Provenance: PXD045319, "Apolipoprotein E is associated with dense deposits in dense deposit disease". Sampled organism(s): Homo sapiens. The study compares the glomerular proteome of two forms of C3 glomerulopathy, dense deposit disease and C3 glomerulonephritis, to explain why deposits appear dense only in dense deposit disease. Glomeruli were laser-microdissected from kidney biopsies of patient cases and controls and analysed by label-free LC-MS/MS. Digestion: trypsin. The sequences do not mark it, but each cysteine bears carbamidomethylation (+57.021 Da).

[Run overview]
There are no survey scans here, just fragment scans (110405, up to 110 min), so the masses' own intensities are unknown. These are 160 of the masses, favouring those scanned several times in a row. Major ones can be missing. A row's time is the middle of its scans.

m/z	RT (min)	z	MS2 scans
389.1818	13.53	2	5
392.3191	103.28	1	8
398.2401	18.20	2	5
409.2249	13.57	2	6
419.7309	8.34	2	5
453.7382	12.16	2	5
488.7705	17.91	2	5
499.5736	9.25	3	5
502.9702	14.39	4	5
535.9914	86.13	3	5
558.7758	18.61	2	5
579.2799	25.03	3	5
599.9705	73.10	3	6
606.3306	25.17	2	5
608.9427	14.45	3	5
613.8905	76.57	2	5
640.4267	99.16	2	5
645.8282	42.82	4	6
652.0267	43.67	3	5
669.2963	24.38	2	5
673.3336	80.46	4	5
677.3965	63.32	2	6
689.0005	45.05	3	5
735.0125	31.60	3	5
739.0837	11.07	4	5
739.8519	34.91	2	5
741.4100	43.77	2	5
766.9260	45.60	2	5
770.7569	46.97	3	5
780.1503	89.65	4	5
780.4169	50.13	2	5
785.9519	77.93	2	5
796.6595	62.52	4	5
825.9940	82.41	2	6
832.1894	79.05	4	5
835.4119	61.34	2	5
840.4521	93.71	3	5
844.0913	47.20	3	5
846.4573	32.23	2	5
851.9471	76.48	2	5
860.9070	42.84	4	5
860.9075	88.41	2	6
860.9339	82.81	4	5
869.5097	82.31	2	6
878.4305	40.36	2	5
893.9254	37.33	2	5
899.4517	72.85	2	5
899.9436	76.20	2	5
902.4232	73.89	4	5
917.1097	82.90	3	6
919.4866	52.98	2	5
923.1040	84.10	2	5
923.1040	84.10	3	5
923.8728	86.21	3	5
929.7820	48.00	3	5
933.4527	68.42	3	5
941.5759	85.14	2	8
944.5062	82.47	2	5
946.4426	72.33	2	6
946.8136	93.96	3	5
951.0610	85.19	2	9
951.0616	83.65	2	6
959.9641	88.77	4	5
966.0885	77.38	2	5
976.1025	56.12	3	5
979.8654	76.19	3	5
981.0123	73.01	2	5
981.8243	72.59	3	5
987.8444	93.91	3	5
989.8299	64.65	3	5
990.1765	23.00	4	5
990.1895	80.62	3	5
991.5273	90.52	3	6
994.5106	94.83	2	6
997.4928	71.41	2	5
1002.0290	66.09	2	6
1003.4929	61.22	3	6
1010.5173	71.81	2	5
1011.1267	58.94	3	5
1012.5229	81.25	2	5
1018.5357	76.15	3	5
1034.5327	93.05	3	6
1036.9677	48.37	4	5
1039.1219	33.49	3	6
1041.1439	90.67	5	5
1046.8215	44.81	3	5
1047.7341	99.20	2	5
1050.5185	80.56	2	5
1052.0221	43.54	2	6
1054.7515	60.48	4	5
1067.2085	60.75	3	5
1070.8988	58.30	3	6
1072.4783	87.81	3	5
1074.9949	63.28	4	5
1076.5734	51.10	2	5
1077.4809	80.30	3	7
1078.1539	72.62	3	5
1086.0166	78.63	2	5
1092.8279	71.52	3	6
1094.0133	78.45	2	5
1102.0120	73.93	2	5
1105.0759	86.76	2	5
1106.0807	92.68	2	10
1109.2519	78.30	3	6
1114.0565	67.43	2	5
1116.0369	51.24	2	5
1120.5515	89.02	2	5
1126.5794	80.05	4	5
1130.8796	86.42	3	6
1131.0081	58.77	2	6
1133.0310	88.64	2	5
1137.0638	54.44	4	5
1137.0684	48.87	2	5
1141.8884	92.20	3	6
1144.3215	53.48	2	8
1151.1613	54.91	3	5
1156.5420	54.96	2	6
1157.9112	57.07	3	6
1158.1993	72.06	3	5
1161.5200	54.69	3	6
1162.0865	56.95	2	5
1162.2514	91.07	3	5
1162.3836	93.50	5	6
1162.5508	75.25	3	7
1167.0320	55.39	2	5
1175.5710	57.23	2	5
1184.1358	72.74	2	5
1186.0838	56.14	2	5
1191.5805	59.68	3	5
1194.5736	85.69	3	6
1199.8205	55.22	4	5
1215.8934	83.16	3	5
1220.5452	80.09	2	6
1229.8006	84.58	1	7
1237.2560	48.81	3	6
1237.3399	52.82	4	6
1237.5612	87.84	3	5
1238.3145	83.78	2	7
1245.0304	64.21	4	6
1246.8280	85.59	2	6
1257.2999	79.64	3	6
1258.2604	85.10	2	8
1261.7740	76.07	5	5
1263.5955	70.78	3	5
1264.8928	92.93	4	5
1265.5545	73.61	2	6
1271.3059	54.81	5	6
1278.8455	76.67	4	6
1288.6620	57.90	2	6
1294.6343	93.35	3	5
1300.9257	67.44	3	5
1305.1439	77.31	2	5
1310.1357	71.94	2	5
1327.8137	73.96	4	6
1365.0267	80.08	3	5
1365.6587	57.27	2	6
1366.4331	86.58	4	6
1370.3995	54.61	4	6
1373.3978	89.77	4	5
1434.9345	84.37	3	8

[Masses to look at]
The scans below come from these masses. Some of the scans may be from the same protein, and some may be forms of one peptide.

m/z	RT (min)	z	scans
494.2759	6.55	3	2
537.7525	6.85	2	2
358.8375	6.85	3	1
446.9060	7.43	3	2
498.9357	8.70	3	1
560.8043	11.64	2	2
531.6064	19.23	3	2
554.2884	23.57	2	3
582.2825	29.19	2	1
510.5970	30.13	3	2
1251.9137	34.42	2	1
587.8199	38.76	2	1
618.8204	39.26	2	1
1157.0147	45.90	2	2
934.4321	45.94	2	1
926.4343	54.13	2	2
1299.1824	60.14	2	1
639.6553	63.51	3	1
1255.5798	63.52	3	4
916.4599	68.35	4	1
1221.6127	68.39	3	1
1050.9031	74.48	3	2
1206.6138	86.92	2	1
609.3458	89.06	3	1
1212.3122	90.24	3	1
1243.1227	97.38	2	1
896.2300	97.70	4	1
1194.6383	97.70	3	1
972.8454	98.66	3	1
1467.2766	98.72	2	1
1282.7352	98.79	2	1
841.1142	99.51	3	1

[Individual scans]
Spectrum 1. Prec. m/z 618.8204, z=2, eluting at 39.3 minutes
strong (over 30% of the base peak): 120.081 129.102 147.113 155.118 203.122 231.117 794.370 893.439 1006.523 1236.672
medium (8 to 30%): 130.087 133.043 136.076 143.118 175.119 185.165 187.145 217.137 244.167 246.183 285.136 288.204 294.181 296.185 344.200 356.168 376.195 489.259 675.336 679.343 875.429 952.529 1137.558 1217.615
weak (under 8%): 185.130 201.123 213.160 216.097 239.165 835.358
Explained peaks: 129.102 [y1-H2O]; 130.087 [y1-NH3]; 147.113 [y1]; 185.165 [int LV-CO]; 201.123 [int TV]; 203.122 [a2]; 213.160 [int LV]; 216.097 [int NT]; 231.117 [b2]; 246.183 [y2]; 344.200 [b3]; 679.343 [y6]; 794.370 [y7]; 875.429 [y8-H2O]; 893.439 [y8]; 1006.523 [y9]; 1137.558 [y10]
Rank 1: VMLVN[+0.9840]SMNTVK
Probability correct: 98%

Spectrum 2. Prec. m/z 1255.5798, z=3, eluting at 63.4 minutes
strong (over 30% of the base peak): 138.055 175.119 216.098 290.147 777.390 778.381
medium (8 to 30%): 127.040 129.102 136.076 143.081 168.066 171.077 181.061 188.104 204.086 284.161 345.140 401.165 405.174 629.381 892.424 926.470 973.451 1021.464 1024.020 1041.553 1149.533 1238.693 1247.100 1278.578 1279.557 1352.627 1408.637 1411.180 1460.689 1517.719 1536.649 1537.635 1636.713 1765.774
Explained peaks: 136.076 [imm Y]; 175.119 [y1]; 188.104 [a2]; 216.098 [b2]; 290.147 [y2]; 345.140 [b3]; 777.390 [y6]; 892.424 [y7]; 1021.464 [y8]; 1279.557 [y10]; 1517.719 [y26++]; 1537.635 [y12]; 1636.713 [y13]; 1765.774 [y14]
Rank 1: SQETGDLDVGGLQETDKIIEVEEEQ[+0.9840]EDPYLNDR
Probability correct: 45%

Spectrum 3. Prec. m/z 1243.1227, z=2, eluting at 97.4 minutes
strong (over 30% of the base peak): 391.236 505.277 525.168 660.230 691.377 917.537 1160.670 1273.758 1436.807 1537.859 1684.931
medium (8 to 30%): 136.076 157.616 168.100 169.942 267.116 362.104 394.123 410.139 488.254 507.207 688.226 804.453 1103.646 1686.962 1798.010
Explained peaks: 136.076 [imm Y]; 267.116 [a2]; 391.236 [y3]; 394.123 [int DDY]; 410.139 [b3]; 488.254 [y4-NH3]; 505.277 [y4]; 507.207 [int DDYI]; 525.168 [b4]; 660.230 [a5]; 688.226 [b5]; 691.377 [y6]; 804.453 [y7]; 917.537 [y8]; 1103.646 [y10]; 1160.670 [y11]; 1273.758 [y12]; 1436.807 [y13]; 1537.859 [y14]; 1684.931 [y15]; 1798.010 [y16]
Rank 1: FM[+15.9949]DDYIFTYIGSVLISVNPFK
Probability correct: 55%
Runners-up: YMDDYIFTYIGSVLISVNPFK (prob. 35%)

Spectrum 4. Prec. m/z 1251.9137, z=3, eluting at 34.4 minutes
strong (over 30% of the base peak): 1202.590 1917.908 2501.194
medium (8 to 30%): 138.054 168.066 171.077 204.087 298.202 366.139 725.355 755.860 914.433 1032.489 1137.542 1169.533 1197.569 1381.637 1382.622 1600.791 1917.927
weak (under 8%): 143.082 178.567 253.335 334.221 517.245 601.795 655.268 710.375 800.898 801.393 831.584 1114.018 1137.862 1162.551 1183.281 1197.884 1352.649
Explained peaks: no ion series assigned
Rank 1: no peptide assigned

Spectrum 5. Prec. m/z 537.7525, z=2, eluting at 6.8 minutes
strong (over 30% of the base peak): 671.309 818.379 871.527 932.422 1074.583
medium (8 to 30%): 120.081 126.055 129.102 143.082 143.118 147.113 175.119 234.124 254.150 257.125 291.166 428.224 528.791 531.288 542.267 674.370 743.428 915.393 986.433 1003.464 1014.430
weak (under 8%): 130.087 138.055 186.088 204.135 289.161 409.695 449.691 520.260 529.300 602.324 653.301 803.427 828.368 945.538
Explained peaks: 120.081 [imm F]; 129.102 [y1-H2O]; 130.087 [y1-NH3]; 143.082 [b2]; 147.113 [y1]; 186.088 [int AN]; 204.135 [y2]; 257.125 [b3]; 291.166 [y3]; 409.695 [y7++]; 428.224 [y4]; 542.267 [y5]; 653.301 [y6-H2O]; 671.309 [y6]; 818.379 [y7]; 915.393 [y8-NH3]; 932.422 [y8]; 986.433 [y9-NH3]; 1003.464 [y9]
Rank 1: AANFENHSGK
Probability correct: 99%

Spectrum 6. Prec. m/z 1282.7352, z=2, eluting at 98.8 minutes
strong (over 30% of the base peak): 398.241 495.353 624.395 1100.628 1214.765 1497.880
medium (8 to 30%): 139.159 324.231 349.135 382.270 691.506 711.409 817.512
Explained peaks: 324.231 [int PLL]; 382.270 [b2]; 398.241 [y4]; 495.353 [b3]; 624.395 [b4]; 817.512 [y8-NH3]; 1214.765 [y12]; 1497.880 [y15]
Rank 1: [+210.1984]-GNLESAEGVPGEPPSVPLLLPPGK
Probability correct: 40%

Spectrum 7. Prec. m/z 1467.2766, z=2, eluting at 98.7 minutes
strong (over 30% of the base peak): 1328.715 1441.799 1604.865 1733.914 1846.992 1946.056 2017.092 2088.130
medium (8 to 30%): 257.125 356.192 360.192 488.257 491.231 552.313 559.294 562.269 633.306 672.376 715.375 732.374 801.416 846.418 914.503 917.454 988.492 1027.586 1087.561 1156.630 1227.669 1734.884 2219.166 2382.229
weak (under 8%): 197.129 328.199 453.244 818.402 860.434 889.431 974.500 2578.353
Explained peaks: 197.129 [int PV]; 257.125 [int NAA]; 328.199 [a5]; 356.192 [b5]; 360.192 [int PVY]; 453.244 [b6]; 488.257 [y5]; 491.231 [int PVYM]; 552.313 [b7]; 559.294 [y6]; 562.269 [int PVYMA]; 633.306 [int PVYMAA]; 672.376 [y7]; 715.375 [b8]; 801.416 [y8]; 846.418 [b9]; 914.503 [y9]; 917.454 [b10]; 988.492 [b11]; 1027.586 [y10]; 1087.561 [b12]; 1156.630 [y11]; 1227.669 [y12]; 1328.715 [y13]; 1441.799 [y14]; 1604.865 [y15]; 1733.914 [y16]; 1846.992 [y17]; 1946.056 [y18]; 2017.092 [y19]; 2088.130 [y20]; 2219.166 [y21]; 2382.229 [y22]; 2578.353 [y24]
Rank 1: VGAGAPVYMAAVLEYLTAEILELAGNAAR
Probability correct: 99%

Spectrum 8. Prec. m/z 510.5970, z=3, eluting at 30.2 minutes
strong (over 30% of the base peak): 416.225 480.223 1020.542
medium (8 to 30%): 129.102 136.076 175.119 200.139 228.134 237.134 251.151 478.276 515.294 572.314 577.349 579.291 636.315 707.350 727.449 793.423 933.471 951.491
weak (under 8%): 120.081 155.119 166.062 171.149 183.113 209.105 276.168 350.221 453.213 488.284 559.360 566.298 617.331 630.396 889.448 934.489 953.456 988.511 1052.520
Explained peaks: 175.119 [y1]; 200.139 [a2]; 228.134 [b2]; 237.134 [int HV]; 251.151 [int LH]; 276.168 [y2]; 350.221 [int LHV]; 416.225 [y4-CH4SO]; 453.213 [int HVTD]; 478.276 [b4]; 480.223 [y4]; 515.294 [y5-CH4SO]; 572.314 [y6-CH4SO]; 577.349 [b5]; 579.291 [y5]; 636.315 [y6]; 793.423 [b7]; 933.471 [b9-H2O]; 951.491 [b9]; 988.511 [y10-CH4SO]; 1052.520 [y10]
Rank 1: NLLHVTDTGVGM[+15.9949]TR
Probability correct: 99%

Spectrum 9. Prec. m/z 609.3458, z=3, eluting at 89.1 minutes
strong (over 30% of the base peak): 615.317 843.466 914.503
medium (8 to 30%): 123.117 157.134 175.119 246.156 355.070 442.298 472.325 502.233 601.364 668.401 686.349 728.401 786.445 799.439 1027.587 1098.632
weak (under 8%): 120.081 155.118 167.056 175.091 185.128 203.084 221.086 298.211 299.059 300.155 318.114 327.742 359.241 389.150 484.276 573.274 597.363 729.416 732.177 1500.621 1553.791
Explained peaks: 157.134 [int AI-CO]; 175.091 [a2]; 175.119 [y1]; 185.128 [int AI]; 203.084 [b2]; 246.156 [y2]; 298.211 [int AII]; 300.155 [int DAI]; 318.114 [b3]; 359.241 [y3]; 389.150 [b4]; 472.325 [y4]; 484.276 [int QELL]; 502.233 [b5]; 597.363 [y12-H2O++]; 601.364 [y5]; 615.317 [b6]; 728.401 [b7]; 729.416 [y6]; 786.445 [y7]; 799.439 [b8]; 843.466 [y8]; 914.503 [y9]; 1027.587 [y10]; 1098.632 [y11]
Rank 1: MADAIILAIAGGQELLAR
Probability correct: 99%

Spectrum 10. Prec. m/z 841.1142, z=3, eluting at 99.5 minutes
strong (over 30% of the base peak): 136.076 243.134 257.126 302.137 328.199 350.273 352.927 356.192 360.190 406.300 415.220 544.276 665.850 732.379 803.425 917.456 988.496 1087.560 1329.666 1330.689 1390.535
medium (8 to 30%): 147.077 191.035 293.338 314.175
Against scan 7, this peptide measures about 412.22 Da lighter. The peaks in common include scan 7's b5, b10, b11 and b12. Moved by the same mass: scan 7's y6 to 147.077 (y2 here).
Explained peaks: 136.076 [imm Y]; 147.077 [y2]; 257.126 [int GAGA]; 302.137 [int TAE]; 328.199 [a5]; 356.192 [b5]; 360.190 [int PVY]; 415.220 [int LTAE]; 917.456 [b10]; 988.496 [b11]; 1087.560 [b12]; 1329.666 [b14]
Rank 1: VGAGAPVYMAAVLEYLTAEILELAG
Probability correct: 90%

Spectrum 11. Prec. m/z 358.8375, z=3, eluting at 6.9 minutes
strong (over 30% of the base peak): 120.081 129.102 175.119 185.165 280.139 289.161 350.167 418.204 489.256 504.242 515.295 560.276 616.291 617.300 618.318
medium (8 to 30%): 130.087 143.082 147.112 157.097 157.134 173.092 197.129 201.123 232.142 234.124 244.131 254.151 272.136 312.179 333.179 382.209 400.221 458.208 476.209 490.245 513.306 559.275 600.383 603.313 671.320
Same neutral mass as scan 5, in a different charge state and at about the same time. Shared peaks include scan 5's b2, y1 and y6.
Explained peaks: 120.081 [imm F]; 129.102 [y1-H2O]; 130.087 [y1-NH3]; 143.082 [b2]; 147.112 [y1]; 458.208 [y8-NH3++]; 671.320 [y6]
Rank 1: AANFENHSGK
Probability correct: 90%

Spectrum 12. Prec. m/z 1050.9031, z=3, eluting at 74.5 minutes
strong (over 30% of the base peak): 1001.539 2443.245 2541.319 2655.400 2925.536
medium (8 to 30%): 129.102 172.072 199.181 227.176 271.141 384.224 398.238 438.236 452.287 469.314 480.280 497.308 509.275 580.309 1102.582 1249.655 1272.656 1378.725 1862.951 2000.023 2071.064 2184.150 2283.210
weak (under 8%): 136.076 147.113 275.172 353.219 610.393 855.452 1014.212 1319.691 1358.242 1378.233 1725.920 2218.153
Explained peaks: 129.102 [y1-H2O]; 136.076 [imm Y]; 147.113 [y1]; 199.181 [a2]; 227.176 [b2]; 271.141 [int GNV]; 275.172 [y2]; 384.224 [int LGNV]; 398.238 [b4]; 438.236 [y3]; 469.314 [a5]; 480.280 [b5-NH3]; 497.308 [b5]; 509.275 [y4]; 580.309 [y5]; 610.393 [b6]; 1001.539 [y9]; 1102.582 [y10]; 1249.655 [y11]; 2541.319 [y22]
Rank 1: LLGNVLVCVLAHHFGK[+14.0157]EFTPPVQAAYQK
Probability correct: 30%
Runners-up: LLGNVLVCVLAHHFGKE[+14.0157]FTPPVQAAYQK (prob. 5%)

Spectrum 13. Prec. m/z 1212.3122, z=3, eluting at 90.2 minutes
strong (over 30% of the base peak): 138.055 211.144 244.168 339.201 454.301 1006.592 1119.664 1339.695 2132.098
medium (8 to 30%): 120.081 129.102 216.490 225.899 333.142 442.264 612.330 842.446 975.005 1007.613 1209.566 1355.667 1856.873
Explained peaks: 129.102 [y1-H2O]; 211.144 [int PL]; 244.168 [y2]; 339.201 [int PLQ]; 454.301 [y4]; 842.446 [b7]; 1006.592 [y10]; 1119.664 [y11]; 1339.695 [y25-H2O++]; 2132.098 [y20]
Rank 1: QLIINMEPLQPLLPSPSEQEEELPLGEGVPLPK
Probability correct: 60%

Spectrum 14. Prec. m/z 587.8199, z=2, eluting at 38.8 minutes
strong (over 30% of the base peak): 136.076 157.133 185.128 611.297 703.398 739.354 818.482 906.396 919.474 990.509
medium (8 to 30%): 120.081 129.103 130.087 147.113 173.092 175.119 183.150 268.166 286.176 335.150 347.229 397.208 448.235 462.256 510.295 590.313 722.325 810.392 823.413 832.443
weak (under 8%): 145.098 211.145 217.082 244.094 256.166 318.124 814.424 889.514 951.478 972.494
Explained peaks: 129.103 [y1-H2O]; 130.087 [y1-NH3]; 147.113 [y1]; 157.133 [a2]; 185.128 [b2]; 217.082 [int SQ[+0.9840]]; 244.094 [int QD]; 256.166 [b3]; 347.229 [y3]; 462.256 [y4]; 590.313 [y5]; 703.398 [y6]; 810.392 [b8-H2O]; 814.424 [y7-H2O]; 832.443 [y7]; 919.474 [y8]; 972.494 [y9-H2O]; 990.509 [y9]
Rank 1: ALASQ[+0.9840]LQDSLK
Probability correct: 99%

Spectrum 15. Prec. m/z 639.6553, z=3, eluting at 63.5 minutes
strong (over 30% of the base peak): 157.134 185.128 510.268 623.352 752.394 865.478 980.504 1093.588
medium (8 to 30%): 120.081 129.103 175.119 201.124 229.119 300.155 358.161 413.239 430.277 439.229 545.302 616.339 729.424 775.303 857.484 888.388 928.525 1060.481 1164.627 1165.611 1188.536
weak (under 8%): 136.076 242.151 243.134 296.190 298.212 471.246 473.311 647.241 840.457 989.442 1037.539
Explained peaks: 175.119 [y1]; 300.155 [int LAD]; 358.161 [int DQ[+0.9840]L]; 413.239 [int LADL]; 430.277 [y4]; 545.302 [y5]; 616.339 [y6]; 729.424 [y7]; 775.303 [b6]; 840.457 [y8-NH3]; 857.484 [y8]; 888.388 [b7]; 928.525 [y9]; 989.442 [b8]; 1060.481 [b9]; 1188.536 [b10]
Rank 1: CDRVDQ[+0.9840]LTAQLADLAAR
Probability correct: 75%
Runners-up: CDR[+0.9840]VDQLTAQLADLAAR (prob. 5%)

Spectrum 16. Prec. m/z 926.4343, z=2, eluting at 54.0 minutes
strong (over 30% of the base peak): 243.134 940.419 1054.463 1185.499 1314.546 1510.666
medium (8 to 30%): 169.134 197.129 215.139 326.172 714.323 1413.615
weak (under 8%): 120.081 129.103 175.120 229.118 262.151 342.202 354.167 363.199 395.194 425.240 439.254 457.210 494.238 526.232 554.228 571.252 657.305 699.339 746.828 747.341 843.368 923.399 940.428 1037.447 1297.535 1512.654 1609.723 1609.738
Explained peaks: 169.134 [int VP-CO]; 175.120 [y1]; 197.129 [int VP]; 215.139 [a2]; 229.118 [int EV]; 243.134 [b2]; 262.151 [y2]; 326.172 [int EVP]; 342.202 [b3]; 363.199 [y3]; 425.240 [int EVPV]; 439.254 [b4]; 457.210 [int PVEM]; 494.238 [y4]; 571.252 [int PVEMN]; 657.305 [y5]; 714.323 [y6]; 746.828 [y13-H2O++]; 843.368 [y7]; 923.399 [y8-NH3]; 940.419 [y8]; 1054.463 [y9]; 1185.499 [y10]; 1314.546 [y11]; 1413.615 [y12]; 1510.666 [y13]; 1609.738 [y14]
Rank 1: LEVPVEMNPEGYMTSR
Probability correct: 99%

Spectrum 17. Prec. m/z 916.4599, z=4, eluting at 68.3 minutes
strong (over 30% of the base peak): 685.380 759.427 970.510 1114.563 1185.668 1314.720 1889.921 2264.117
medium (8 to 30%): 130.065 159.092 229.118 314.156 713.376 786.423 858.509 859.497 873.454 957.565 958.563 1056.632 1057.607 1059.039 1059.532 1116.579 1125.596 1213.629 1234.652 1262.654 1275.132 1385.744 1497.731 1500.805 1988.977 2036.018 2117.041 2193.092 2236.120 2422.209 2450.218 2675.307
Explained peaks: 159.092 [imm W]; 229.118 [b2]; 685.380 [y6]; 786.423 [y7]; 873.454 [y8]; 970.510 [y9]; 1059.039 [b18++]; 1059.532 [b18++ isotope]; 1114.563 [y11]; 1116.579 [y29+++]; 1125.596 [b10]; 1213.629 [y12]; 1234.652 [a11]; 1262.654 [b11]; 1275.132 [b21++]; 1889.921 [b16]; 1988.977 [b17]; 2117.041 [b18]; 2236.120 [a19]; 2264.117 [b19]; 2422.209 [a20]; 2450.218 [b20]; 2675.307 [b23-H2O]
Rank 1: LDSPTFHLTLHYPTEHVQFWVGSPSTPAGWVR
Probability correct: 90%
Probably co-isolated: MSINAEEVVVGDLVEVK/2 at m/z 915.98, with 759.427 [y7]; 957.565 [y9]; 1056.632 [y10]; 1185.668 [y11]; 1314.720 [y12]; 1385.744 [y13]

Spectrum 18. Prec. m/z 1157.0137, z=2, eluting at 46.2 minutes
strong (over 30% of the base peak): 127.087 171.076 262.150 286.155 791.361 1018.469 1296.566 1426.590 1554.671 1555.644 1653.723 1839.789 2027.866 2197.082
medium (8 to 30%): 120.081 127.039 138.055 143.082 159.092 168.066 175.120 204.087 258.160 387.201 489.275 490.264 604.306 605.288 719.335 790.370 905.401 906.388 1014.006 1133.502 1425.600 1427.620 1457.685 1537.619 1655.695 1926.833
Explained peaks: 159.092 [imm W]; 175.120 [y1]; 258.160 [a2]; 262.150 [y2]; 286.155 [b2]; 387.201 [b3]; 489.275 [y4]; 604.306 [y5]; 719.335 [y6]; 790.370 [y7]; 905.401 [y8]; 1018.469 [y9]; 1133.502 [y10]; 1296.566 [y11]; 1425.600 [y12]; 1537.619 [y13-NH3]; 1554.671 [y13]; 1653.723 [y14]; 1839.789 [y16]; 1926.833 [y17]; 2027.866 [y18]
Rank 1: VWTSGQ[+0.9840]VEEYDLDADDINSR
Probability correct: 95%

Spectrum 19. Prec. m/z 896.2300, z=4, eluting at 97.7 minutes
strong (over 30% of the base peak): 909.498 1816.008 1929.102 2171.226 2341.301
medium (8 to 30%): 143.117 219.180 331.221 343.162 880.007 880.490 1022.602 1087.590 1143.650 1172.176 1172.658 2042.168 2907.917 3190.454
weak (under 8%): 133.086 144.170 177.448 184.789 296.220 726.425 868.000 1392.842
Explained peaks: 331.221 [y2]; 343.162 [b3]; 880.007 [y15++]; 880.490 [y24+++]; 1816.008 [y16]; 1929.102 [y17]; 2042.168 [y18]; 2171.226 [y19]; 2341.301 [y21]
Rank 1: NDLADGVNSGQGLGIEIIGTLQLVLCVLATTDRR
Probability correct: 90%

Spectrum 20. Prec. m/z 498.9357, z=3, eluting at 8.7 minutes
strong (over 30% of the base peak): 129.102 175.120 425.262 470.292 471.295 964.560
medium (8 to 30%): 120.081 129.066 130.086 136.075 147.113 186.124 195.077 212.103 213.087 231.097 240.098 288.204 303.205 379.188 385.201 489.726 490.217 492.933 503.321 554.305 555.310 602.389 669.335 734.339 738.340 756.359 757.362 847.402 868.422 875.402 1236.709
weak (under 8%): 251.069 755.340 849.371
Explained peaks: 129.102 [y1-H2O]; 130.086 [y1-NH3]; 147.113 [y1]; 231.097 [a2]; 303.205 [y2]; 492.933 [precursor-H2O+++]; 503.321 [y4]; 602.389 [y5]; 738.340 [b8-H2O]; 756.359 [b8]; 875.402 [b9-H2O]; 964.560 [y9]; 1236.709 [y12]
Rank 1: EESGKPGAHVTVK[+27.9949]K
Probability correct: 90%

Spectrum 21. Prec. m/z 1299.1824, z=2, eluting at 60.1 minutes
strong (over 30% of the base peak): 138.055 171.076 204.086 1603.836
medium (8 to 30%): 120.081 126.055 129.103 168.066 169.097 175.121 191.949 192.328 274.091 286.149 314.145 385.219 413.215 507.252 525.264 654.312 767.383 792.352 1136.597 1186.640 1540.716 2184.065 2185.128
Explained peaks: no ion series assigned
Rank 1: no reliable match

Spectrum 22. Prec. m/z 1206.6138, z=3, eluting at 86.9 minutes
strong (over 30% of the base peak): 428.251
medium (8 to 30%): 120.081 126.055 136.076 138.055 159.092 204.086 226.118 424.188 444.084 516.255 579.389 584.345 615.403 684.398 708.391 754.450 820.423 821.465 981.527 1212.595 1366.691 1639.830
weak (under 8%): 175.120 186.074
Explained peaks: no ion series assigned
Rank 1: no reliable match

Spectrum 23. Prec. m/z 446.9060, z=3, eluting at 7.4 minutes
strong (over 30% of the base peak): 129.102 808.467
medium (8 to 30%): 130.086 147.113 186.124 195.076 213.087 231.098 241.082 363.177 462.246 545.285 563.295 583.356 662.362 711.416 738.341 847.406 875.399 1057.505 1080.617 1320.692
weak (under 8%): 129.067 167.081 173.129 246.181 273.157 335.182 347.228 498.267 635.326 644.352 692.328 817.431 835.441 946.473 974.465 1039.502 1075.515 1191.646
Against scan 20, this peptide measures about 156.09 Da lighter. Shared peaks include that scan's y1. Moved by the same mass: that scan's y4 to 347.228 (y3 here), y9 to 808.467 (y8 here), y12 to 1080.617 (y11 here).
Explained peaks: 129.067 [int GA]; 129.102 [y1-H2O]; 130.086 [y1-NH3]; 147.113 [y1]; 186.124 [int GK]; 231.098 [a2]; 241.082 [b2-H2O]; 246.181 [y2]; 273.157 [int SGK]; 347.228 [y3]; 363.177 [int PGAH]; 462.246 [int PGAHV]; 563.295 [int PGAHVT]; 583.356 [y5]; 711.416 [y7]; 738.341 [b8-H2O]; 808.467 [y8]; 875.399 [b9-H2O]; 974.465 [b10-H2O]; 1075.515 [b11-H2O]; 1080.617 [y11]; 1191.646 [y12-H2O]
Rank 1: EESGKPGAHVTVK
Probability correct: 99%

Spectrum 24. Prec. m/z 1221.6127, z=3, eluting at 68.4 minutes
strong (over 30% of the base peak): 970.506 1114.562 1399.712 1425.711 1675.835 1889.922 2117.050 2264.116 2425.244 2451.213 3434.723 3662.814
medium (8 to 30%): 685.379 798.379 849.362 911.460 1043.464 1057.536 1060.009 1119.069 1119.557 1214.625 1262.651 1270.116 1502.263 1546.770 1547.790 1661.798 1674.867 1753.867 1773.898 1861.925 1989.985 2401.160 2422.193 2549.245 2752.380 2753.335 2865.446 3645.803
Same neutral mass as scan 17, in a different charge state and at about the same time. Shared peaks include that scan's b11, b16, b18, b19, y6, y9 and y11.
Explained peaks: 685.379 [y6]; 798.379 [b7]; 911.460 [b8]; 970.506 [y9]; 1057.536 [y10]; 1114.562 [y11]; 1119.557 [y20++]; 1262.651 [b11]; 1399.712 [y13]; 1425.711 [b12]; 1546.770 [y14]; 1674.867 [y15]; 1773.898 [y16]; 1861.925 [a16]; 1889.922 [b16]; 2117.050 [b18]; 2264.116 [b19]; 2401.160 [y21]; 2549.245 [b21]; 2752.380 [y24]; 2865.446 [y25]; 3434.723 [y30]; 3662.814 [precursor]
Rank 1: LDSPTFHLTLHYPTEHVQFWVGSPSTPAGWVR
Probability correct: 90%

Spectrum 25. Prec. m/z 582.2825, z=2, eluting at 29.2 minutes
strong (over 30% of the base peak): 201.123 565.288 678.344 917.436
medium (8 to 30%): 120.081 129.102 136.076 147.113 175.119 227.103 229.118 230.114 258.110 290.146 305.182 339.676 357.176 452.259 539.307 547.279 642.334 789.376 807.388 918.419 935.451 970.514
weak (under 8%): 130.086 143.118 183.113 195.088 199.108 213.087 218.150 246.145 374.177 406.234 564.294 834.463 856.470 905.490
Explained peaks: 120.081 [imm F]; 129.102 [y1-H2O]; 130.086 [y1-NH3]; 147.113 [y1]; 199.108 [int EP-CO]; 201.123 [a2]; 218.150 [y2]; 227.103 [int EP]; 229.118 [b2]; 230.114 [int QE-CO]; 258.110 [int QE]; 305.182 [y3]; 339.676 [y6++]; 357.176 [b3]; 678.344 [y6]; 789.376 [y7-H2O]; 807.388 [y7]; 917.436 [y8-H2O]; 918.419 [y8-NH3]; 935.451 [y8]
Rank 1: DLQEPEFSAK
Probability correct: 99%

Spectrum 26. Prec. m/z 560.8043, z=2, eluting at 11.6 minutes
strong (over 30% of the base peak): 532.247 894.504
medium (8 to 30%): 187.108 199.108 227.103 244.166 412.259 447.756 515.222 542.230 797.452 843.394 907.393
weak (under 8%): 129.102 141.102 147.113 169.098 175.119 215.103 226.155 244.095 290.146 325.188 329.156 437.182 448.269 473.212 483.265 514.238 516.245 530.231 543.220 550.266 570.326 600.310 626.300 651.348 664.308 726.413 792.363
Explained peaks: 129.102 [y1-H2O]; 147.113 [y1]; 199.108 [a2]; 226.155 [y2-H2O]; 227.103 [b2]; 244.166 [y2]; 325.188 [int PAK[+27.9949]]; 412.259 [y4]; 447.756 [y9++]; 570.326 [y6]; 726.413 [y7]; 797.452 [y8]; 894.504 [y9]
Rank 1: PEPAK[+27.9949]SAPAPK
Probability correct: 90%

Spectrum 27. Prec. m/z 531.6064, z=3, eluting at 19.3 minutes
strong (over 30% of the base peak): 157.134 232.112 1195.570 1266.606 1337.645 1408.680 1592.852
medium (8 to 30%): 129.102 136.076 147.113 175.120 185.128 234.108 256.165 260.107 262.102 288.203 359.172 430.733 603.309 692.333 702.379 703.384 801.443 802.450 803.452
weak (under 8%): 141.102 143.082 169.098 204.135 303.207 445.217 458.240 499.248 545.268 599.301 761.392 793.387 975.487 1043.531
Explained peaks: 136.076 [imm Y]; 143.082 [int AA]; 157.134 [a2]; 175.120 [y1]; 185.128 [b2]; 256.165 [b3]; 430.733 [y7++]; 761.392 [y6]; 975.487 [y8]; 1195.570 [y10]; 1266.606 [y11]; 1337.645 [y12]; 1408.680 [y13]
Rank 1: ALAAAGYDVEK[+14.0157]NNSR
Probability correct: 70%
Runners-up: ALAAAGYDVE[+14.0157]KNNSR (prob. 15%)

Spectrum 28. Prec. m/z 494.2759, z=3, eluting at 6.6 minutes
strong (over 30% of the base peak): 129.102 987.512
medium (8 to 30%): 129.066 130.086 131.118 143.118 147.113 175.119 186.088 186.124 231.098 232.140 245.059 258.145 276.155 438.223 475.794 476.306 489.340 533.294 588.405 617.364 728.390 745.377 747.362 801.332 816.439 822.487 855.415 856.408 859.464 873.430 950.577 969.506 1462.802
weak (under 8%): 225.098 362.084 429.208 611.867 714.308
Explained peaks: 129.102 [y1-H2O]; 130.086 [y1-NH3]; 147.113 [y1]; 231.098 [a2]; 475.794 [y9++]; 489.340 [y4]; 588.405 [y5]; 611.867 [y12++]; 950.577 [y9]
Rank 1: EESGKPGAHVTVK[+14.0157]K
Probability correct: 40%

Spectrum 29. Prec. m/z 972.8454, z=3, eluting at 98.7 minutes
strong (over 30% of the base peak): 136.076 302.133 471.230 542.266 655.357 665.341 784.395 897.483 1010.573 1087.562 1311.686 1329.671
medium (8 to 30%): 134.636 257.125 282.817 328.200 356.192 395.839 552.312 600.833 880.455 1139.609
Explained peaks: 136.076 [imm Y]; 257.125 [int GAGA]; 302.133 [int TAE]; 328.200 [a5]; 356.192 [b5]; 471.230 [y5]; 542.266 [y6]; 552.312 [b7]; 655.357 [y7]; 784.395 [y8]; 880.455 [y9-NH3]; 897.483 [y9]; 1010.573 [y10]; 1087.562 [b12]; 1139.609 [y11]; 1311.686 [y13]; 1329.671 [b14]
Rank 1: VGAGAPVYMAAVLEYLTAEILELAGN[-17.0265]AAR
Probability correct: 35%

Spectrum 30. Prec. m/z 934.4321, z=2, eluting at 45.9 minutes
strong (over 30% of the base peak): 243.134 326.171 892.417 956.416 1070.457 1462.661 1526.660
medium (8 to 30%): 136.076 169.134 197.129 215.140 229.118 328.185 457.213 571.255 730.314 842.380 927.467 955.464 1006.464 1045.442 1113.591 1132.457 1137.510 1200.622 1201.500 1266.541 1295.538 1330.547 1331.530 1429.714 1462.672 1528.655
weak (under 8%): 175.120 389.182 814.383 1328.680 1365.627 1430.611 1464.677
Against scan 16, this peptide measures about 16.00 Da heavier. Shared peaks include scan 16's b2 and y1. Shifted by that mass: that scan's y6 to 730.314, y8 to 956.416, y9 to 1070.457, y10 to 1201.500, y11 to 1330.547.
Explained peaks: 136.076 [imm Y]; 169.134 [int VP-CO]; 175.120 [y1]; 197.129 [int VP]; 215.140 [a2]; 229.118 [int EV]; 243.134 [b2]; 326.171 [int EVP]; 457.213 [int PVEM]; 571.255 [int PVEMN]; 730.314 [y6]; 892.417 [y8-CH4SO]; 956.416 [y8]; 1006.464 [y9-CH4SO]; 1070.457 [y9]; 1201.500 [y10]; 1266.541 [y11-CH4SO]; 1330.547 [y11]; 1462.661 [y13-CH4SO]; 1526.660 [y13]
Rank 1: LEVPVEMNPEGYM[+15.9949]TSR
Probability correct: 99%

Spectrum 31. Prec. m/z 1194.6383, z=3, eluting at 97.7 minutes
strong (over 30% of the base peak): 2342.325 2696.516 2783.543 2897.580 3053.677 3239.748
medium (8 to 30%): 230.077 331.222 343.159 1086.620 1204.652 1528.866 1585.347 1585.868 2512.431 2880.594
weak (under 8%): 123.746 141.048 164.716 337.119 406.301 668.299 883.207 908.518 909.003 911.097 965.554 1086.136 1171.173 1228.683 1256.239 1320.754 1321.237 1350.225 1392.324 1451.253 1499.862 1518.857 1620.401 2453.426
Explained peaks: 230.077 [b2]; 331.222 [y2]; 343.159 [b3]; 668.299 [b7-NH3]; 908.518 [y16++]; 1171.173 [y21++]; 1204.652 [y10]; 1256.239 [y23++]; 1518.857 [y29-NH3++]; 1620.401 [y31++]; 2696.516 [y25]; 2783.543 [y26]; 2880.594 [y27-NH3]; 2897.580 [y27]; 3053.677 [y29]; 3239.748 [y31]
Rank 1: NDLADGVNSGQGLGIEIIGTLQLVLCVLATTDRR
Probability correct: 90%

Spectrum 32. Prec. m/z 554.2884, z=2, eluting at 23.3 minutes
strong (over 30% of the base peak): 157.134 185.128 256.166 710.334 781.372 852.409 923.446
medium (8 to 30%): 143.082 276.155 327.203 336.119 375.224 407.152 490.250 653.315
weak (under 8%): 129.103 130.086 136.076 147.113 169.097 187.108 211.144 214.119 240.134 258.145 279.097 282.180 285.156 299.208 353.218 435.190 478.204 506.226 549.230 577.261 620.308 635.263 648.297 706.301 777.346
Explained peaks: 129.103 [y1-H2O]; 130.086 [y1-NH3]; 136.076 [imm Y]; 143.082 [int AA]; 147.113 [y1]; 157.134 [a2]; 185.128 [b2]; 214.119 [int AAA]; 256.166 [b3]; 258.145 [y2-H2O]; 276.155 [y2]; 279.097 [int YD]; 299.208 [a4]; 327.203 [b4]; 336.119 [int GYD]; 375.224 [y3]; 435.190 [int GYDV]; 490.250 [y4]; 653.315 [y5]; 710.334 [y6]; 781.372 [y7]; 852.409 [y8]; 923.446 [y9]
Rank 1: ALAAAGYDVEK
Probability correct: 99%

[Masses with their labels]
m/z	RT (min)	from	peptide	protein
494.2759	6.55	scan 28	EESGKPGAHVTVK[+14.0157]K (only a guess)	HNRNPA2B1, if the peptide is right
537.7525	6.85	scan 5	AANFENHSGK	VCL
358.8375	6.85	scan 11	AANFENHSGK	VCL
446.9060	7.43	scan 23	EESGKPGAHVTVK	HNRNPA2B1
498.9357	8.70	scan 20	EESGKPGAHVTVK[+27.9949]K	HNRNPA2B1
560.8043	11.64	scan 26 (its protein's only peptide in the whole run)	PEPAK[+27.9949]SAPAPK	H2BC4 (or a close relative) (rests on one peptide)
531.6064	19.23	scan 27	ALAAAGYDVEK[+14.0157]NNSR (site uncertain)	H1-4 (or a close relative)
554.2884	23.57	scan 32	ALAAAGYDVEK	H1-4 (or a close relative)
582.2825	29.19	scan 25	DLQEPEFSAK	HNMT
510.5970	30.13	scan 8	NLLHVTDTGVGM[+15.9949]TR	HSP90B1
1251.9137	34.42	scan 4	no label	-
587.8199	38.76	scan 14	ALASQ[+0.9840]LQDSLK	VCL
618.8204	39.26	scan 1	VMLVN[+0.9840]SMNTVK	VCL
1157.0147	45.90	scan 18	VWTSGQ[+0.9840]VEEYDLDADDINSR	AQP1
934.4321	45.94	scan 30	LEVPVEMNPEGYM[+15.9949]TSR	BCAM
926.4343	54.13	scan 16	LEVPVEMNPEGYMTSR	BCAM
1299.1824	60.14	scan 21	no label	-
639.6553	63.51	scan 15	CDRVDQ[+0.9840]LTAQLADLAAR (uncertain)	VCL, if the peptide is right
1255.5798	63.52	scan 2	SQETGDLDVGGLQETDKIIEVEEEQ[+0.9840]EDPYLNDR (only a guess)	FBLN1, if the peptide is right
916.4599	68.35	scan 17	LDSPTFHLTLHYPTEHVQFWVGSPSTPAGWVR	BCAM
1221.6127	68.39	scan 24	LDSPTFHLTLHYPTEHVQFWVGSPSTPAGWVR	BCAM
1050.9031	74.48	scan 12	LLGNVLVCVLAHHFGK[+14.0157]EFTPPVQAAYQK (only a guess)	HBB (or a close relative), if the peptide is right
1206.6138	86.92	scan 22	no label	-
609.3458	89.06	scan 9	MADAIILAIAGGQELLAR	SEC31A
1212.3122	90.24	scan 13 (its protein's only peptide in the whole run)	QLIINMEPLQPLLPSPSEQEEELPLGEGVPLPK (uncertain)	FRMD3, if the peptide is right (rests on one peptide)
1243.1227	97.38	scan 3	FM[+15.9949]DDYIFTYIGSVLISVNPFK (uncertain)	-
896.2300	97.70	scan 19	NDLADGVNSGQGLGIEIIGTLQLVLCVLATTDRR	AQP1
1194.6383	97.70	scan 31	NDLADGVNSGQGLGIEIIGTLQLVLCVLATTDRR	AQP1
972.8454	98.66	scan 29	VGAGAPVYMAAVLEYLTAEILELAGN[-17.0265]AAR (only a guess)	H2AC18 (or a close relative), if the peptide is right
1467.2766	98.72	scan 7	VGAGAPVYMAAVLEYLTAEILELAGNAAR	H2AC18 (or a close relative)
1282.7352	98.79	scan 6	[+210.1984]-GNLESAEGVPGEPPSVPLLLPPGK (only a guess)	FMNL3, if the peptide is right
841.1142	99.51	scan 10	VGAGAPVYMAAVLEYLTAEILELAG	H2AC18 (or a close relative)

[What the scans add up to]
- Scans 1, 5, 11 and 14: 3 peptides of Vinculin (VCL, P18206). These scans cover residues 189-199, 571-581 and 630-639 of its 1134 residues. Scan 15 may belong here too.
- Scans 7 and 10: 2 peptides of Histone H2A type 2-A (H2AC18, Q6FI13). These scans cover residues 44-72 of its 130 residues. Each could also come from a close relative. Scan 29 may belong here too.
- Scans 16, 17, 24 and 30: 2 peptides of Basal cell adhesion molecule (BCAM, P50895). These scans cover residues 192-207 and 251-282 of its 628 residues.
- Scans 18, 19 and 31: 2 peptides of Aquaporin-1 (AQP1, P29972). These scans cover residues 127-160 and 244-263 of its 269 residues.
- Scans 20 and 23: 2 peptides of Heterogeneous nuclear ribonucleoproteins A2/B1 (HNRNPA2B1, P22626). These scans cover residues 100-113 of its 353 residues. Scan 28 may belong here too.
- Scans 27 and 32: 2 peptides of Histone H1.4 (H1-4, P10412). These scans cover residues 65-79 of its 219 residues. Each could also come from a close relative.